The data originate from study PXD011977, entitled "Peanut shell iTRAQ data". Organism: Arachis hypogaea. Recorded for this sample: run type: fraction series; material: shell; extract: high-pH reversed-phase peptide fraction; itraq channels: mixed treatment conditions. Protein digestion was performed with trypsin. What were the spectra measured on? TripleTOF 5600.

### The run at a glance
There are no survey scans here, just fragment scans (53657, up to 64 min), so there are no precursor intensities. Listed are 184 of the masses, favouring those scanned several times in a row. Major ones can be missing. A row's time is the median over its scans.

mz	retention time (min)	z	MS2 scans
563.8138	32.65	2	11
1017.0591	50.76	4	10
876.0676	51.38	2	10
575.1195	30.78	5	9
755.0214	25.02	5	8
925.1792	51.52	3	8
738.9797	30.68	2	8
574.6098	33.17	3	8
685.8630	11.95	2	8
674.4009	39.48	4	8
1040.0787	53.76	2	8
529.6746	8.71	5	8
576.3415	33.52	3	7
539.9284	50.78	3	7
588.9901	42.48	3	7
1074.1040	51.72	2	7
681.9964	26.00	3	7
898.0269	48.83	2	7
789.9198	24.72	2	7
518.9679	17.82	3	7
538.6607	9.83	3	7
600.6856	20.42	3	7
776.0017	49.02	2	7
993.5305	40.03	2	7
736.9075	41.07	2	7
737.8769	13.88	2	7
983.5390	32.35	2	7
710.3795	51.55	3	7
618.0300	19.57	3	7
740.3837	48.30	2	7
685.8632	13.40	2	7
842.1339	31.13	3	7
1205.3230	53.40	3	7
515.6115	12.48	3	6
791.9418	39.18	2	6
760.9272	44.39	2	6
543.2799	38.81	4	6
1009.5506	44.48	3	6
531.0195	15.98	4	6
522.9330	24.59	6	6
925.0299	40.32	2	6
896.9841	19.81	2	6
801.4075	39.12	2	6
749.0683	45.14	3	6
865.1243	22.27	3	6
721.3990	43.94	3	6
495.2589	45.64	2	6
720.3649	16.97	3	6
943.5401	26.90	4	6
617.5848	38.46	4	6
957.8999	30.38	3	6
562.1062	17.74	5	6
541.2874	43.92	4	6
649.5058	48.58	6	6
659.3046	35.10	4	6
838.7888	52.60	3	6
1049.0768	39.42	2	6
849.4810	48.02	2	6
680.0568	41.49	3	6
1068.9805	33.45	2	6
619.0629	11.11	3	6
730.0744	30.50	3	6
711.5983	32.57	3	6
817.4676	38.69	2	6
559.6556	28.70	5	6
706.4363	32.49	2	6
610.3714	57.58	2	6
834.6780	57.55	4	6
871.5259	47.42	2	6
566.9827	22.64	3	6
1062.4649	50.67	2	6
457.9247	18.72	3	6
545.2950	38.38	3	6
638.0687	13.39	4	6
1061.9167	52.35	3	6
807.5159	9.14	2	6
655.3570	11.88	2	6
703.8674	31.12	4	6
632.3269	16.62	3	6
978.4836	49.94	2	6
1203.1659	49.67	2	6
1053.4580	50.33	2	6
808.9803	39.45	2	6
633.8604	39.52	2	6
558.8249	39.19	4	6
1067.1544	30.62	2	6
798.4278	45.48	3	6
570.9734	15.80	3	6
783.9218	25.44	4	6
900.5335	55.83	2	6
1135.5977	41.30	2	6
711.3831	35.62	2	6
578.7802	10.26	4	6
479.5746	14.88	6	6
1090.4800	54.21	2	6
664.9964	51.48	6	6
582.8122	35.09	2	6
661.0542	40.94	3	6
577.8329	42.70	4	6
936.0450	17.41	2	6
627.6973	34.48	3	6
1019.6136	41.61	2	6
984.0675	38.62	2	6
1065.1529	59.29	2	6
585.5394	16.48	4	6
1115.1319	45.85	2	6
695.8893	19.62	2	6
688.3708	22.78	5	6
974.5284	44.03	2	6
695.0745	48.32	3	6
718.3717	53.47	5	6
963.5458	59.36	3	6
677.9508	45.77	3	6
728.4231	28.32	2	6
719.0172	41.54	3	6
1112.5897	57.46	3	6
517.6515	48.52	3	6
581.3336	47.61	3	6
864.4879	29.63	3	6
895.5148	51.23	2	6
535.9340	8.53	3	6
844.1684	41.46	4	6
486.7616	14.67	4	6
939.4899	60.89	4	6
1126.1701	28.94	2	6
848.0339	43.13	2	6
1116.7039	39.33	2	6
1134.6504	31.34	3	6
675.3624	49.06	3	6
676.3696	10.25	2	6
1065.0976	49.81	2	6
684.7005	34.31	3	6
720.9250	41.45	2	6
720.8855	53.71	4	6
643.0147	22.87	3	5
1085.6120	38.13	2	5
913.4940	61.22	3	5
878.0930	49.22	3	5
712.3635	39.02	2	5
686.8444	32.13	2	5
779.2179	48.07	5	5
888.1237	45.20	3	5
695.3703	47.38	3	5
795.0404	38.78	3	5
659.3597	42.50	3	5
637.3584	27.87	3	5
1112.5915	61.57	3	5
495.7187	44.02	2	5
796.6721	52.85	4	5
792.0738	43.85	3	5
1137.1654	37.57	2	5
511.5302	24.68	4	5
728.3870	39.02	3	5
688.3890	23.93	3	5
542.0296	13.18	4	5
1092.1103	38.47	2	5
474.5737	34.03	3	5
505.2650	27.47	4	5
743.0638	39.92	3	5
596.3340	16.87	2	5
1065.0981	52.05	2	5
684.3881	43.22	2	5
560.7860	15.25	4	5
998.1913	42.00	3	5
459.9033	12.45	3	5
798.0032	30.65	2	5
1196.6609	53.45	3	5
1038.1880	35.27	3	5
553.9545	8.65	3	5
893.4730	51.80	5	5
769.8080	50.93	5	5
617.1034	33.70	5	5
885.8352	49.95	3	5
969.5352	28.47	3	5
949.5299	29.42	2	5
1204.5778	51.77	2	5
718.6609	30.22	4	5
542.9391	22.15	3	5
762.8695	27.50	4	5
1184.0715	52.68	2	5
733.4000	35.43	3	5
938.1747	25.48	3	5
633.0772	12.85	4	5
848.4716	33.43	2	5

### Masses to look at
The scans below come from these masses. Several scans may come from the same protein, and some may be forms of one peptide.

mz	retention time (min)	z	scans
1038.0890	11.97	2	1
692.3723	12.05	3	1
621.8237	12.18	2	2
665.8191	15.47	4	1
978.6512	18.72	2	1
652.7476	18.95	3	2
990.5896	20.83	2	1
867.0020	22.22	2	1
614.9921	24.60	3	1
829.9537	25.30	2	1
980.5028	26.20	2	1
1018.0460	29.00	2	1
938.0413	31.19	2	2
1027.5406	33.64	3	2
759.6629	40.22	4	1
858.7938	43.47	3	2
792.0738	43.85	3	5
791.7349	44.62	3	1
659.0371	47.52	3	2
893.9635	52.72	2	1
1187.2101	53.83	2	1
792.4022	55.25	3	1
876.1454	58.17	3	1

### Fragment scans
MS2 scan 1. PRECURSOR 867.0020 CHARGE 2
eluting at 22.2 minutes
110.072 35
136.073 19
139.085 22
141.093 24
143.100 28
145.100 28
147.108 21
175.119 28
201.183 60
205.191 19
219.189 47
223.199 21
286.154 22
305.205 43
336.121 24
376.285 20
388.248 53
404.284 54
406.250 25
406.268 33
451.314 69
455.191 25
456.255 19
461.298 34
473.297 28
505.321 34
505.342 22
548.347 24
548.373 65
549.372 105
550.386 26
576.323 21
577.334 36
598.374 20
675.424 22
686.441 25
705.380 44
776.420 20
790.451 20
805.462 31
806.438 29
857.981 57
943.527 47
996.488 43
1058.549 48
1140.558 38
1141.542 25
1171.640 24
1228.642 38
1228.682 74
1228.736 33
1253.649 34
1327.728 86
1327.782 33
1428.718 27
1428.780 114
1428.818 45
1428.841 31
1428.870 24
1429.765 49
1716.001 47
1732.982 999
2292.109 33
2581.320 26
Fragment matches:
y1	175.12
y2-NH3	286.15
y8-H2O(2+)	406.25
y4-NH3	456.26
b2	505.32
b4	675.42
b5	790.45
p-H2O(2+)	857.98
y9	943.53
y10	1058.55
y11	1171.64
y12	1228.68
y13	1327.73
p	1732.98
Putative peptide: [iTRAQ8plex]-TVGLDNSGLVGLQR [0.90]
Protein: t-SNARE coiled-coil homology domain-containing protein (Ahy_A01g004673, A0A445EWR8)

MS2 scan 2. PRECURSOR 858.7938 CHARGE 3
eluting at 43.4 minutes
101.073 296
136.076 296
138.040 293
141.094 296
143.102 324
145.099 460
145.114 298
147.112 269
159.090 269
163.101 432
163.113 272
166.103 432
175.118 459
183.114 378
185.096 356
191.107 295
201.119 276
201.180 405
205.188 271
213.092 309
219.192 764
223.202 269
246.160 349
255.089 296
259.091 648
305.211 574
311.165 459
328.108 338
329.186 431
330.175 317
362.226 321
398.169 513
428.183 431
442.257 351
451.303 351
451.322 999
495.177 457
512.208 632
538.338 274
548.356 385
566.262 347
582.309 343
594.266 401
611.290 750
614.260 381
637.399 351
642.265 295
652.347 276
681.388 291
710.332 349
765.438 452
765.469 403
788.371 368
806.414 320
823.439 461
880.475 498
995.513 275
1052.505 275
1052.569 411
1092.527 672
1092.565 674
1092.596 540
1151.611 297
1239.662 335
Fragment matches:
imm Q	101.07
imm W	159.09
b2-H2O	183.11
tag ion	305.21
b3	329.19
y1	451.32
y2	637.40
y4	765.47
y5	880.48
y6	995.51
y7	1092.57
b11	1151.61
Putative peptide: LSQLPDANNVVIAFPDDGAWK[iTRAQ8plex] [0.90]
Protein: ribose-phosphate diphosphokinase (Ahy_A07g031394, A0A444YEU5)

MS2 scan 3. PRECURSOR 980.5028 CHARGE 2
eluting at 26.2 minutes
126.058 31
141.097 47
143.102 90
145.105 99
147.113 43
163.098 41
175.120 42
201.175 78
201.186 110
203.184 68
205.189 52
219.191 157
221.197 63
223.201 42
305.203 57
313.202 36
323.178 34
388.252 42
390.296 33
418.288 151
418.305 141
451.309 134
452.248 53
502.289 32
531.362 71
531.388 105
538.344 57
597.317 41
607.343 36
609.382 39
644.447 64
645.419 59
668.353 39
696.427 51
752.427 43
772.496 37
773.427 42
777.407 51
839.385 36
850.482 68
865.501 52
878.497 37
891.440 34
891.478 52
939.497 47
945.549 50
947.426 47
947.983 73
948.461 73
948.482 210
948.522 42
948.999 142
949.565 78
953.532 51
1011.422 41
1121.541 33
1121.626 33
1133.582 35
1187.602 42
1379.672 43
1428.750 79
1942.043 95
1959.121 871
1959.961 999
Fragment matches:
y1	175.12
b1	452.25
b4	839.39
y8	850.48
b6-CH4SO	947.43
y9	949.57
b6	1011.42
y13	1379.67
p	1959.96
Putative peptide: [iTRAQ8plex]-M[Oxidation]EEEGDVATAFTLAR [0.90]
Protein: ribose-phosphate diphosphokinase (Ahy_A07g031394, A0A444YEU5)

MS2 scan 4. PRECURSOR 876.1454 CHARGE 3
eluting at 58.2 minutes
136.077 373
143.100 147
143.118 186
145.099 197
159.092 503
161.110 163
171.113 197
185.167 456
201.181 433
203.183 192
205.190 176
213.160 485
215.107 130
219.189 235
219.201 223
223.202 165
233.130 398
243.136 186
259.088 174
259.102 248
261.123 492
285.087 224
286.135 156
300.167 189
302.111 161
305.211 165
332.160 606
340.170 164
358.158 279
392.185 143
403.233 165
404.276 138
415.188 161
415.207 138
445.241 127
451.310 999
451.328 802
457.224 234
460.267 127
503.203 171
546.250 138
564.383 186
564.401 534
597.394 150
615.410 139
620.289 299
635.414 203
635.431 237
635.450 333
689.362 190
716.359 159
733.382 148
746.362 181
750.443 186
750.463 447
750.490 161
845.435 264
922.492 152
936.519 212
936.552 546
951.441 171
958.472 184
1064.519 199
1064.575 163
Fragment matches: none
Putative peptide: unassigned

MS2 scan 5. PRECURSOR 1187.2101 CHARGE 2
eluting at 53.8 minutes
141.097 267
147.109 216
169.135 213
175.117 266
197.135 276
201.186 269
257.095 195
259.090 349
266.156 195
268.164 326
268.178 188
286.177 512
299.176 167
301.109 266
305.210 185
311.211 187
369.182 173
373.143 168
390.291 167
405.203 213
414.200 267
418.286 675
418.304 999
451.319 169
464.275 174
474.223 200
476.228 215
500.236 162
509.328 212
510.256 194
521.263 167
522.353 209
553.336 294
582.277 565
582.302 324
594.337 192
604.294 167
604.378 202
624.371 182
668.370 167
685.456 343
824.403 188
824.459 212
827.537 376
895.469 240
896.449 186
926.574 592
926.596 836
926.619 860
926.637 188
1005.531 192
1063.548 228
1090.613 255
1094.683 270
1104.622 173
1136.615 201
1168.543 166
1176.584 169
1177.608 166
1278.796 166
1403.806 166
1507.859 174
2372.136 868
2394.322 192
Fragment matches:
y3-H2O	268.16
y3	286.18
tag ion	305.21
int LAND	414.20
b1	418.30
y6	553.34
y7	624.37
b4	685.46
b6	827.54
b7	926.60
b9	1094.68
b11	1278.80
b13	1507.86
Putative peptide: [iTRAQ8plex]-IPVAAAVPALANDIEAPAVPVA [0.90]
Protein: 40S ribosomal protein S3 (Ahy_A01g001693, A0A0A6ZDX8)

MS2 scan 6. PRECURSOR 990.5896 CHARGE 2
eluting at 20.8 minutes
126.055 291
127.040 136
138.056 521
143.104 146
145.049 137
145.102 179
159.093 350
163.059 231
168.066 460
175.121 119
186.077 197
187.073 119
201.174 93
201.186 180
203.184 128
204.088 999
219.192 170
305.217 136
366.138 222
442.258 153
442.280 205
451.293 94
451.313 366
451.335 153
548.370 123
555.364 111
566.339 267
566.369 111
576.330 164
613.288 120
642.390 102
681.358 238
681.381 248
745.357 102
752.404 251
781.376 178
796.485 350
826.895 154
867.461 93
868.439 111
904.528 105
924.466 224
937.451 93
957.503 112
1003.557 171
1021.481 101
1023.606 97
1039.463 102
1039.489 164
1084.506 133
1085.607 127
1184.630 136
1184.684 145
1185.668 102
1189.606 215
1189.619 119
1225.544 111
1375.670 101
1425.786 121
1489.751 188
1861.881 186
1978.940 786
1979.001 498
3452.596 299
Fragment matches:
b1	442.28
y1	451.31
b2	555.36
b3	642.39
y4	796.49
y6	1023.61
b7	1085.61
y10	1425.79
Putative peptide: [iTRAQ8plex]-HLSLSDQVPTFK[iTRAQ8plex] [0.90]
Protein: GRAM domain-containing protein (Ahy_A05g023618, A0A445D405)

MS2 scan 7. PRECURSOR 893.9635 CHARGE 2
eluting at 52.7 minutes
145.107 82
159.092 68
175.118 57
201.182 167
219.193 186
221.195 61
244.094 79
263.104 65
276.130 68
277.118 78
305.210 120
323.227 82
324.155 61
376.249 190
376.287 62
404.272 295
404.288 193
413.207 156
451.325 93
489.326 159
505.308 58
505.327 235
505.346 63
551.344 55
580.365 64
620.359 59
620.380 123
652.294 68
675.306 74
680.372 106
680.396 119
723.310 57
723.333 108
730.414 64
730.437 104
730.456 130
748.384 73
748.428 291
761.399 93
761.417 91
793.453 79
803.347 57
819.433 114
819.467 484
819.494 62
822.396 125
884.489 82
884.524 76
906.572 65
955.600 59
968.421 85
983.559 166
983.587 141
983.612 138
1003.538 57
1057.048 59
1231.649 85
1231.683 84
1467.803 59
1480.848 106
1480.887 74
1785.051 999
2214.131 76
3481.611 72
Fragment matches:
y2-H2O	276.13
y2-NH3	277.12
tag ion	305.21
b1	376.25
b2	489.33
b3	620.38
b4-H2O	730.41
b4	748.43
b5	819.47
y8	968.42
b7	1003.54
b9	1231.68
Putative peptide: [iTRAQ8plex]-ALMQAPSLDFDQF [0.99]
Protein: Trihelix transcription factor (Ahy_B09g097027, A0A444XN72)

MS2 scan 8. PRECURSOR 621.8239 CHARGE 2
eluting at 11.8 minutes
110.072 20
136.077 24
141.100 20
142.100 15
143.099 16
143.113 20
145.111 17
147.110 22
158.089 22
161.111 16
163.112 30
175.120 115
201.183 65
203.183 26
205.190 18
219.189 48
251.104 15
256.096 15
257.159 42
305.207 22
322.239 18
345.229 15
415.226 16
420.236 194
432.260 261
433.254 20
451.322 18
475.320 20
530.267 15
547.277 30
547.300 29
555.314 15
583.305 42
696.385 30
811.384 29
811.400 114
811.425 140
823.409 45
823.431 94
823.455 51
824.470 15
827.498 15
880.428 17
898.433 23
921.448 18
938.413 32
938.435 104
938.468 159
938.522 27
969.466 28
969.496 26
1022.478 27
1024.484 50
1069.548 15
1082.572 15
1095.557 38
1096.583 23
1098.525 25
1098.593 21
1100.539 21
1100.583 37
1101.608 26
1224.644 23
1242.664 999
Fragment matches:
imm Y	136.08
y1-NH3	158.09
y1	175.12
y2-NH3	257.16
y3	345.23
y4-NH3	415.23
b1	420.24
y4	432.26
y5-NH3	530.27
y5	547.28
a2	555.31
b2	583.31
b3	696.39
b4	811.43
y7	823.43
b5-H2O	880.43
b5	898.43
b6	969.50
p	1242.66
Putative peptide: [iTRAQ8plex]-DYIDSAVR [0.99]
Protein: 40S ribosomal protein S3 (Ahy_A01g001693, A0A0A6ZDX8)

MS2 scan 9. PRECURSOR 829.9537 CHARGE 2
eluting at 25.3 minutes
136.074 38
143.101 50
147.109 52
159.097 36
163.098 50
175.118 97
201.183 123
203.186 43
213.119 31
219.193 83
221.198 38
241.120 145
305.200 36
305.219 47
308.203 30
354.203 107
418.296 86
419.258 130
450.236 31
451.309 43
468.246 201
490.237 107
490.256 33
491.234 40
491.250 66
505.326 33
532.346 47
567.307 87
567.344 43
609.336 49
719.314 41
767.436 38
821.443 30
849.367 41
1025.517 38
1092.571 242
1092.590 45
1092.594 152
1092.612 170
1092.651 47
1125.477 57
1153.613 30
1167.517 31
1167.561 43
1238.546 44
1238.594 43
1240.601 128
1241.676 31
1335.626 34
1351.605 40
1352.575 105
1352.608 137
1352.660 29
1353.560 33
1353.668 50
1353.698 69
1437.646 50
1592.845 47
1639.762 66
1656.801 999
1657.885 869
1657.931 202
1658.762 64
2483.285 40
Fragment matches:
imm Y	136.07
y1	175.12
b1	418.30
b2	505.33
y5	609.34
b5	821.44
y9	1025.52
y11	1240.60
p	1657.89
Putative peptide: [iTRAQ8plex]-ISQGMVELGYTR at M+1 [0.75]
Protein: Trihelix transcription factor (Ahy_B09g097027, A0A444XN72), if the peptide is right

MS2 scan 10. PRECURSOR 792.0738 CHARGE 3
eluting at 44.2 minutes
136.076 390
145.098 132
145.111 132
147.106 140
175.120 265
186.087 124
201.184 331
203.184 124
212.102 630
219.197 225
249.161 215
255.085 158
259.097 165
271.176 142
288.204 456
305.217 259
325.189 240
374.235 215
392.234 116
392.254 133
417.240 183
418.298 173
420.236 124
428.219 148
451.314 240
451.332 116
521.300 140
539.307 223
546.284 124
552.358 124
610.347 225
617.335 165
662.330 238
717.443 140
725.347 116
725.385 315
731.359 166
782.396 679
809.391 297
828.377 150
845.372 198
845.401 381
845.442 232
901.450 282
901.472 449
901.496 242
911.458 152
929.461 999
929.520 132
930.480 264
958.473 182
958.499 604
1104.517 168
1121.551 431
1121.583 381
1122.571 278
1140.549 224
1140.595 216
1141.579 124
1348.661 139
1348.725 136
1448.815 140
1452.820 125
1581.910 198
Fragment matches:
imm Y	136.08
y1	175.12
int NA	186.09
int PN	212.10
y2-NH3	271.18
y2	288.20
y3	417.24
b2-H2O	521.30
b2	539.31
y4	546.28
b3	610.35
y5	617.34
b4	725.39
y6	731.36
b5	782.40
y7-NH3	828.38
y7	845.40
a6	901.47
b6-H2O	911.46
b6	929.46
y8	958.50
y9-NH3	1104.52
y9	1121.55
b8-H2O	1122.57
b8	1140.55
y11	1348.66
Putative peptide: [iTRAQ8plex]-SFADGFPNIYINNAEELR [0.99]
Protein: ribose-phosphate diphosphokinase (Ahy_A07g031394, A0A444YEU5)

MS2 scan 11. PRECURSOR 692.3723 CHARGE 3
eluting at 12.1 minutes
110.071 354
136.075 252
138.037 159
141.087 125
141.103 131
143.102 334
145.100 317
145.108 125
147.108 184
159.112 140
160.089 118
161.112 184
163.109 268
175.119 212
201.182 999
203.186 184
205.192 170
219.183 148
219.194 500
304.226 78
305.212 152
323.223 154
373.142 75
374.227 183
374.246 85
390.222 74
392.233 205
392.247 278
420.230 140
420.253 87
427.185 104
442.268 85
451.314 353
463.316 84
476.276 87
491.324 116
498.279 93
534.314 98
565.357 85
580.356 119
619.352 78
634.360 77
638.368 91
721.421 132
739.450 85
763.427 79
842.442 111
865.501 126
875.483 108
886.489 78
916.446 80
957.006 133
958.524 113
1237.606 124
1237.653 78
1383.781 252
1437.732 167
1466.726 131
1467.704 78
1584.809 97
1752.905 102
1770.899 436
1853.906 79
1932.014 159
Fragment matches:
tag ion	305.21
b1	392.25
y1	451.31
a2	463.32
y2	580.36
b3	638.37
b4-H2O	721.42
y11(2+)	842.44
y4	865.50
y7	1237.65
y9	1437.73
y10	1584.81
Putative peptide: [iTRAQ8plex]-SVFTVNEEEREK[iTRAQ8plex] [0.90]
Protein: glutathione transferase (Ahy_A04g019674, A0A444ZNA3)

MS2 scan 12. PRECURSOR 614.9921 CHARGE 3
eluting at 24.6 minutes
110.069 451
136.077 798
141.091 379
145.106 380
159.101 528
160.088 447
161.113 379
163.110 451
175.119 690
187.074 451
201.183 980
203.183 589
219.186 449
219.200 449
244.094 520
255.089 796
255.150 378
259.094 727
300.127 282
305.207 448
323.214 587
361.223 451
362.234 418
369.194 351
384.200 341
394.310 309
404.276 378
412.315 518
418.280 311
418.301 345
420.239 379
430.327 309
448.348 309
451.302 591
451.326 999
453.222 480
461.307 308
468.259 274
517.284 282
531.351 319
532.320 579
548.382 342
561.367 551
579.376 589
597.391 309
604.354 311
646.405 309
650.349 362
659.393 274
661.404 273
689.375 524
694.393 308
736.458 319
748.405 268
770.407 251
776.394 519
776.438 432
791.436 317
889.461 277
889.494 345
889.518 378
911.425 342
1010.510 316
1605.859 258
Fragment matches: none
Putative peptide: none found

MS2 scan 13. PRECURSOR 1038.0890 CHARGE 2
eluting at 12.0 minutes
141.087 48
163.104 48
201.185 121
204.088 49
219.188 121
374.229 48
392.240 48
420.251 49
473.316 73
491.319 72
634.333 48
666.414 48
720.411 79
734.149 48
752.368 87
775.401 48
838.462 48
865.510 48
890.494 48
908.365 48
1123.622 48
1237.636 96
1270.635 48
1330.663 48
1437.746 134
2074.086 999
The same neutral mass as scan 11, in a different charge state and at about the same time. The peaks in common include that scan's b1, y4, y7 and y9.
Fragment matches:
b1	392.24
b2	491.32
y4	865.51
y7	1237.64
y9	1437.75
Putative peptide: [iTRAQ8plex]-SVFTVNEEEREK[iTRAQ8plex] [0.90]
Protein: glutathione transferase (Ahy_A04g019674, A0A444ZNA3)

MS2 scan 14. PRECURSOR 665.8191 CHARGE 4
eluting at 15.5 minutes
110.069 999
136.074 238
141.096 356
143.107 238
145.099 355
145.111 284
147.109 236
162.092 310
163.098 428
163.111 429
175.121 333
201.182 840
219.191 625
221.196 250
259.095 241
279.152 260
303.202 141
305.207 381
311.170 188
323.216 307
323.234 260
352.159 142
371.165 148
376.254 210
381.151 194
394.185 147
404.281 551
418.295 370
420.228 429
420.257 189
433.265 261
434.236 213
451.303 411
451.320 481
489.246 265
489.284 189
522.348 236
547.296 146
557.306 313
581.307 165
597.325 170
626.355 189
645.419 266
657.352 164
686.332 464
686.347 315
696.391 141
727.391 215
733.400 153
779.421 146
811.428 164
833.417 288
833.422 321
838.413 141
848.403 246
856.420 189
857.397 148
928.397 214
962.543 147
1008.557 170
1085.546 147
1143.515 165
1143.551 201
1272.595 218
Fragment matches:
y1	175.12
b2(2+)	279.15
y4	489.28
b2	557.31
b7(2+)	581.31
b3	686.35
y6	727.39
b4	833.42
b12(2+)	838.41
y10	1143.55
y11	1272.60
Putative peptide: [iTRAQ8plex]-DHEFINTVQEGTEETHSQVR [0.99]
Protein: ATP-dependent RNA helicase (Ahy_A08g041084, A0A445C1K7)

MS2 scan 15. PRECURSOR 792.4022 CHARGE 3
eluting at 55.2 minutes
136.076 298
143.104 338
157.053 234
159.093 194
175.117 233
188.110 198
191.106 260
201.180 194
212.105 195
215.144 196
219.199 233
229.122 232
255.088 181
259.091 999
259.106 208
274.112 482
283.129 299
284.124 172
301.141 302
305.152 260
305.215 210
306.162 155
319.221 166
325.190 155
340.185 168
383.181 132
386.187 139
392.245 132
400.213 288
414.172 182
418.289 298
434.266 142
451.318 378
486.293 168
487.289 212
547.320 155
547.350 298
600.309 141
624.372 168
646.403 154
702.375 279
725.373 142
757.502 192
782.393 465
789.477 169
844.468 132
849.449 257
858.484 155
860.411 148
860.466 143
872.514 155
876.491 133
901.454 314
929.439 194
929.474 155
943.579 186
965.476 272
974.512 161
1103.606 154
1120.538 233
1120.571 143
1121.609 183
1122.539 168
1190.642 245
Fragment matches:
y1	175.12
tag ion	305.22
b1	392.25
y3-NH3	400.21
y5-NH3	600.31
b4	725.37
b5	782.39
y7	860.41
b6	929.47
y9	1120.57
b8-H2O	1122.54
Putative peptide: [iTRAQ8plex]-SFADGFPNIFIENAEELR at M+2 [0.50]; else [iTRAQ8plex]-SFADGFPN[Deamidated]IFIENAEELR at M+1 [0.20]
A deamidated peptide is hard to tell from a heavier isotope of the unmodified one.
Protein: a variant or close relative of ribose-phosphate diphosphokinase (Ahy_A07g031394, A0A444YEU5), if the peptide is right

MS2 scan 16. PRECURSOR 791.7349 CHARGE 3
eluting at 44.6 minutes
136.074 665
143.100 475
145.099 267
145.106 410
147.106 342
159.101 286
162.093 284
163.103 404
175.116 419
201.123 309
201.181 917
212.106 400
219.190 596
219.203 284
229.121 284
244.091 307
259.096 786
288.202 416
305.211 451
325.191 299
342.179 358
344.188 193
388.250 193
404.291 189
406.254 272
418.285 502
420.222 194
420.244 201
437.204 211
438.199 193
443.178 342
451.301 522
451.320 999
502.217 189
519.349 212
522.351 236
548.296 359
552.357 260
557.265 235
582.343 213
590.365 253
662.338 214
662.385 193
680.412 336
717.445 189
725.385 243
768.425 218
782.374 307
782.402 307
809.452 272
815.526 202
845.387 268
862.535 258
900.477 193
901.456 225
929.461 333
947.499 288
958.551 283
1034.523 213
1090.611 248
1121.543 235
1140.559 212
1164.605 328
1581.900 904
Fragment matches:
y1	175.12
y2	288.20
tag ion	305.21
b4	725.39
b5	782.40
b6	929.46
b8	1140.56
Putative peptide: [iTRAQ8plex]-SFADGFPNIFIENAEELR [0.75]
Protein: a variant or close relative of ribose-phosphate diphosphokinase (Ahy_A07g031394, A0A444YEU5), if the peptide is right

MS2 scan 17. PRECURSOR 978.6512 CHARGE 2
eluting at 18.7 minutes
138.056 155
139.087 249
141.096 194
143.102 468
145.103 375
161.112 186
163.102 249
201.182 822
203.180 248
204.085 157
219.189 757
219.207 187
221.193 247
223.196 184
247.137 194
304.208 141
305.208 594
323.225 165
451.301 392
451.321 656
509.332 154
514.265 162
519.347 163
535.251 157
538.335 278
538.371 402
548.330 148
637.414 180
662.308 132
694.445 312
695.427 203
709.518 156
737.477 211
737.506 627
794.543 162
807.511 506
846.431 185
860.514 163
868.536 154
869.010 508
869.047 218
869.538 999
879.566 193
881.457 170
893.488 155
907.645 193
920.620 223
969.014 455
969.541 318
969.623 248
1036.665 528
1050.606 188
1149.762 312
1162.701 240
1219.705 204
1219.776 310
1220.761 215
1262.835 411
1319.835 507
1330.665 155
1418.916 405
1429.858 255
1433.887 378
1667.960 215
Fragment matches:
y1	451.32
y3	637.41
y4	694.45
a1	709.52
b1	737.51
b2	794.54
y5	807.51
y6	920.62
p-H2O(2+)	969.62
b4	1036.67
b5	1149.76
y9	1219.78
b6	1262.84
b7	1319.84
b8	1418.92
Putative peptide: [iTRAQ8plex]-K[iTRAQ8plex]GIELLGVSK[iTRAQ8plex] [0.99]
Protein: Glabrous enhancer-binding protein-like DBD domain-containing protein (Ahy_A06g029584, A0A445CTY4)

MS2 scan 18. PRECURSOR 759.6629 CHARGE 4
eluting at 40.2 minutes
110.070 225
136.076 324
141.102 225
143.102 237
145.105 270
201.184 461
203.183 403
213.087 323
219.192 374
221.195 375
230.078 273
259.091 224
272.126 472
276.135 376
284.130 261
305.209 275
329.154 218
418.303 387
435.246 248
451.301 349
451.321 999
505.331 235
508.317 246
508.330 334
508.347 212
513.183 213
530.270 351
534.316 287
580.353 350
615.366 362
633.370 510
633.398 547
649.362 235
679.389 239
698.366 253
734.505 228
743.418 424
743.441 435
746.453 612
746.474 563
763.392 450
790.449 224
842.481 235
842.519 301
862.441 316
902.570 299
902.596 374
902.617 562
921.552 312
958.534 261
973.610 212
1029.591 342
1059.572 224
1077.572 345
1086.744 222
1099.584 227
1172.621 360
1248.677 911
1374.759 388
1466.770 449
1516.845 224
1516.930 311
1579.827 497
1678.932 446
Fragment matches:
b1	418.30
b2	505.33
b3-H2O	615.37
b3	633.40
y9(2+)	698.37
b4	746.47
y5	921.55
b6	958.53
b7	1029.59
y8	1248.68
y10	1466.77
y11	1579.83
y12	1678.93
Putative peptide: [iTRAQ8plex]-LSQLPDANNVVIAFPDDGAWK[iTRAQ8plex]R at M+1 [0.40]; else [iTRAQ8plex]-LSQLPDAN[Deamidated]NVVIAFPDDGAWK[iTRAQ8plex]R [0.30]; else [iTRAQ8plex]-LSQLPDANN[Deamidated]VVIAFPDDGAWK[iTRAQ8plex]R [0.20]
Protein: ribose-phosphate diphosphokinase (Ahy_A07g031394, A0A444YEU5)

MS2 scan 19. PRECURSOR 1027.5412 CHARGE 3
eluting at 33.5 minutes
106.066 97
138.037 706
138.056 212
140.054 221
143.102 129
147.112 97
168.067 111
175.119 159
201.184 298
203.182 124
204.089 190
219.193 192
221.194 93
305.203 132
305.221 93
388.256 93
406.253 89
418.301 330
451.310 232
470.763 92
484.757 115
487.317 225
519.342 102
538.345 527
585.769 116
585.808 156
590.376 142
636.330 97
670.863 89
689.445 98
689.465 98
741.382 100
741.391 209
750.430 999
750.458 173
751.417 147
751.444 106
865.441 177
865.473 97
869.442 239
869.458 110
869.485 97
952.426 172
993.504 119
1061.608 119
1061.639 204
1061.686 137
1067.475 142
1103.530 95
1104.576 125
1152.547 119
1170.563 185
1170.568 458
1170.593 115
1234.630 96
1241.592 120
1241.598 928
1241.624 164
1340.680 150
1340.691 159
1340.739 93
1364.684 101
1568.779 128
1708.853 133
Fragment matches: none
Putative peptide: not identified

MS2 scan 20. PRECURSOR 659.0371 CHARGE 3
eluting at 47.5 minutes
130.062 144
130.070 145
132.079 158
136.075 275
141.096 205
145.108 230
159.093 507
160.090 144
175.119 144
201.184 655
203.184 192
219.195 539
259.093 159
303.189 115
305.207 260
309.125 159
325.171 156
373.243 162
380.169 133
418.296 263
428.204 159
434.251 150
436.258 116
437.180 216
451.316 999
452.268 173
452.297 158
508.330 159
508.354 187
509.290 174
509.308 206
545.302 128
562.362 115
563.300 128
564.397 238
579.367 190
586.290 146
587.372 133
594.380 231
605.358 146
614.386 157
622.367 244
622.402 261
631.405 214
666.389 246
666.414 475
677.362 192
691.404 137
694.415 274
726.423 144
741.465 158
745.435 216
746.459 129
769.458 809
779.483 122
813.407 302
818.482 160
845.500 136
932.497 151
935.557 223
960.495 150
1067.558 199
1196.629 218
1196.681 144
Fragment matches:
imm W	159.09
y1	451.32
b2	509.31
y2	579.37
a3	594.38
y3	666.41
b4	769.46
y4	779.48
b8	1196.63
Putative peptide: [iTRAQ8plex]-FGIFPSWGLSQK[iTRAQ8plex] [0.99]
Protein: Enoyl-CoA hydratase (Ahy_A01g001081, A0A445AWI9)

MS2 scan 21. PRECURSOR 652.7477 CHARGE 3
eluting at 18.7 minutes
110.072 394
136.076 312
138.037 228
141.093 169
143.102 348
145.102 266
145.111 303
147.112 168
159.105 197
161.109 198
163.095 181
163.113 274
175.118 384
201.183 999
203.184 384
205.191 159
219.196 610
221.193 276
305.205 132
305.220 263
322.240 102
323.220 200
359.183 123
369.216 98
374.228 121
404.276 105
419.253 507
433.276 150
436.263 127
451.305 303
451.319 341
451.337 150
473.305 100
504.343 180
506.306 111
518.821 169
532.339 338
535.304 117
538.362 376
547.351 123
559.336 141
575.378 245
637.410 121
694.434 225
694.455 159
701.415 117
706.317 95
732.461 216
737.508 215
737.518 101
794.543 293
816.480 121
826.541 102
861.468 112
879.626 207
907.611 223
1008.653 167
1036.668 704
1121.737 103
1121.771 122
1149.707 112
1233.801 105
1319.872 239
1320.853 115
Same neutral mass as scan 17, in a different charge state and at about the same time. The peaks in common include that scan's b1, b2, b4, y1, y3 and y4.
Fragment matches:
y1	451.32
b5(2+)	575.38
y3	637.41
y4	694.43
b1	737.52
b2	794.54
a3	879.63
b3	907.61
b4	1036.67
b7	1319.87
Putative peptide: [iTRAQ8plex]-K[iTRAQ8plex]GIELLGVSK[iTRAQ8plex] [0.99]
Protein: Glabrous enhancer-binding protein-like DBD domain-containing protein (Ahy_A06g029584, A0A445CTY4)

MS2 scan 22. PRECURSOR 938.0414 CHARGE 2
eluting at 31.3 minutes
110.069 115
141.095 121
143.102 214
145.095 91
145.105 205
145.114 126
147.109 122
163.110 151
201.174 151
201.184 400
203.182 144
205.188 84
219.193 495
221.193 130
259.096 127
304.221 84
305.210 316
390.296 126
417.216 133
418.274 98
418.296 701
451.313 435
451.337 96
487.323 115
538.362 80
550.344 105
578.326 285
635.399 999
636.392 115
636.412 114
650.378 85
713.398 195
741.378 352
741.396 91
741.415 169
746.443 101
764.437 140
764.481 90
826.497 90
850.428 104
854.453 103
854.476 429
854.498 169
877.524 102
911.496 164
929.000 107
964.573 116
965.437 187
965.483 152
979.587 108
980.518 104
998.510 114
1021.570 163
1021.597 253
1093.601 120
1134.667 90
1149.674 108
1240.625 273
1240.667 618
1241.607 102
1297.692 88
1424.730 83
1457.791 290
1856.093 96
Fragment matches:
tag ion	305.21
a1	390.30
b1	418.30
y1	451.31
b2	578.33
y3	635.40
a3	713.40
b3	741.40
y4-H2O	746.44
y4	764.44
b4	854.48
y5	877.52
b5	911.50
y6	964.57
b6-H2O	980.52
b6	998.51
y7	1021.57
b7-H2O	1093.60
y8	1134.67
b8	1240.67
b10	1424.73
Putative peptide: [iTRAQ8plex]-LC[Carbamidomethyl]YIGSLEPSK[iTRAQ8plex] [0.99]
Protein: Subtilisin-like protease SBT1.4 (Ahy_B09g095895, A0A444XH30)

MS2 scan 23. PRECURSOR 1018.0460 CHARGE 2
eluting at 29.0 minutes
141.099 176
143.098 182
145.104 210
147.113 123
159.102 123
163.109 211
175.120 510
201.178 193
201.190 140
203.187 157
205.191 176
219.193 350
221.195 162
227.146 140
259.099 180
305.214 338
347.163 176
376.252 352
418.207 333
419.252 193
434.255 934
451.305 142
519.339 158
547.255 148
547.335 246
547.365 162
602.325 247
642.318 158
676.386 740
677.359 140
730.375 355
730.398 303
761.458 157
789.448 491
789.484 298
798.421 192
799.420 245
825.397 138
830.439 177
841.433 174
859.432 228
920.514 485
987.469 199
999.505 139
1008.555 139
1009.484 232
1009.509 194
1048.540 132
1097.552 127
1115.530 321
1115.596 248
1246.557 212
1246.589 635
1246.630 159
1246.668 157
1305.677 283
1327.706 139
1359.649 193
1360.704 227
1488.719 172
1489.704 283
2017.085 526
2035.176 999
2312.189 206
Fragment matches:
y1	175.12
tag ion	305.21
y3	347.16
y4	418.21
b1	434.26
a2	519.34
b2	547.34
y6	602.33
b3	676.39
y7	730.38
y8	859.43
b5	920.51
y9	987.47
p-NH3(2+)	1009.51
y10-H2O	1097.55
y10	1115.53
y11	1246.59
b8	1305.68
y12	1359.65
y13	1488.72
Putative peptide: [iTRAQ8plex]-ELEIMQQEQAIAGDR [0.99]
Protein: Trihelix transcription factor (Ahy_B09g097027, A0A444XN72)

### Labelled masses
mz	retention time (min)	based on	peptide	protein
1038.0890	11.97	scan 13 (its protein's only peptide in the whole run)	[iTRAQ8plex]-SVFTVNEEEREK[iTRAQ8plex]	glutathione transferase (A0A444ZNA3) (rests on one peptide)
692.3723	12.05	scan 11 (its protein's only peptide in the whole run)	[iTRAQ8plex]-SVFTVNEEEREK[iTRAQ8plex]	glutathione transferase (A0A444ZNA3) (rests on one peptide)
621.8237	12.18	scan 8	[iTRAQ8plex]-DYIDSAVR	40S ribosomal protein S3 (A0A0A6ZDX8)
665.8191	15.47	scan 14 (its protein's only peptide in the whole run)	[iTRAQ8plex]-DHEFINTVQEGTEETHSQVR	ATP-dependent RNA helicase (A0A445C1K7) (rests on one peptide)
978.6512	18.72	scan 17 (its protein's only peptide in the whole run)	[iTRAQ8plex]-K[iTRAQ8plex]GIELLGVSK[iTRAQ8plex]	Glabrous enhancer-binding protein-like DBD domain-containing protein (A0A445CTY4) (rests on one peptide)
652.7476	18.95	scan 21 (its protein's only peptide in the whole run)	[iTRAQ8plex]-K[iTRAQ8plex]GIELLGVSK[iTRAQ8plex]	Glabrous enhancer-binding protein-like DBD domain-containing protein (A0A445CTY4) (rests on one peptide)
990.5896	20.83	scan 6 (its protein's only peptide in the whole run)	[iTRAQ8plex]-HLSLSDQVPTFK[iTRAQ8plex]	GRAM domain-containing protein (A0A445D405) (rests on one peptide)
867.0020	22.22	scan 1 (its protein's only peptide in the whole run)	[iTRAQ8plex]-TVGLDNSGLVGLQR	t-SNARE coiled-coil homology domain-containing protein (A0A445EWR8) (rests on one peptide)
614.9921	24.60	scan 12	unlabelled	-
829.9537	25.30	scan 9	[iTRAQ8plex]-ISQGMVELGYTR at M+1 (uncertain)	Trihelix transcription factor (A0A444XN72), if the peptide is right
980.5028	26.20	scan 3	[iTRAQ8plex]-M[Oxidation]EEEGDVATAFTLAR	ribose-phosphate diphosphokinase (A0A444YEU5)
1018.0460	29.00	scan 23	[iTRAQ8plex]-ELEIMQQEQAIAGDR	Trihelix transcription factor (A0A444XN72)
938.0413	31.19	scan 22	[iTRAQ8plex]-LC[Carbamidomethyl]YIGSLEPSK[iTRAQ8plex]	Subtilisin-like protease SBT1.4 (A0A444XH30)
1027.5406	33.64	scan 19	unlabelled	-
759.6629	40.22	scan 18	[iTRAQ8plex]-LSQLPDANNVVIAFPDDGAWK[iTRAQ8plex]R at M+1 (modification uncertain)	ribose-phosphate diphosphokinase (A0A444YEU5)
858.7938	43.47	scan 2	LSQLPDANNVVIAFPDDGAWK[iTRAQ8plex]	ribose-phosphate diphosphokinase (A0A444YEU5)
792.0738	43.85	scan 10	[iTRAQ8plex]-SFADGFPNIYINNAEELR	ribose-phosphate diphosphokinase (A0A444YEU5)
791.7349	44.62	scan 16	[iTRAQ8plex]-SFADGFPNIFIENAEELR (uncertain)	a variant or close relative of ribose-phosphate diphosphokinase (A0A444YEU5), if the peptide is right
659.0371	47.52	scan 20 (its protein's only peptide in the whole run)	[iTRAQ8plex]-FGIFPSWGLSQK[iTRAQ8plex]	Enoyl-CoA hydratase (A0A445AWI9) (rests on one peptide)
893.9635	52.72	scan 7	[iTRAQ8plex]-ALMQAPSLDFDQF	Trihelix transcription factor (A0A444XN72)
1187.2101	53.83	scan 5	[iTRAQ8plex]-IPVAAAVPALANDIEAPAVPVA	40S ribosomal protein S3 (A0A0A6ZDX8)
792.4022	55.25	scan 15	[iTRAQ8plex]-SFADGFPNIFIENAEELR at M+2 (only a guess)	a variant or close relative of ribose-phosphate diphosphokinase (A0A444YEU5), if the peptide is right
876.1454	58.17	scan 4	unlabelled	-

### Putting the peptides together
- Scans 2, 3, 10 and 18: 4 peptides of ribose-phosphate diphosphokinase (Ahy_A07g031394, A0A444YEU5). These scans cover residues 50-67, 116-130 and 178-199 of its 328 residues. Scans 15 and 16 may belong here too.
- Scans 5 and 8: 2 peptides of 40S ribosomal protein S3 (Ahy_A01g001693, A0A0A6ZDX8). These scans cover residues 167-174 and 223-244 of its 244 residues.
- Scans 7 and 23: 2 peptides of Trihelix transcription factor (Ahy_B09g097027, A0A444XN72). These scans cover residues 376-390 and 681-693 of its 693 residues. Scan 9 may belong here too.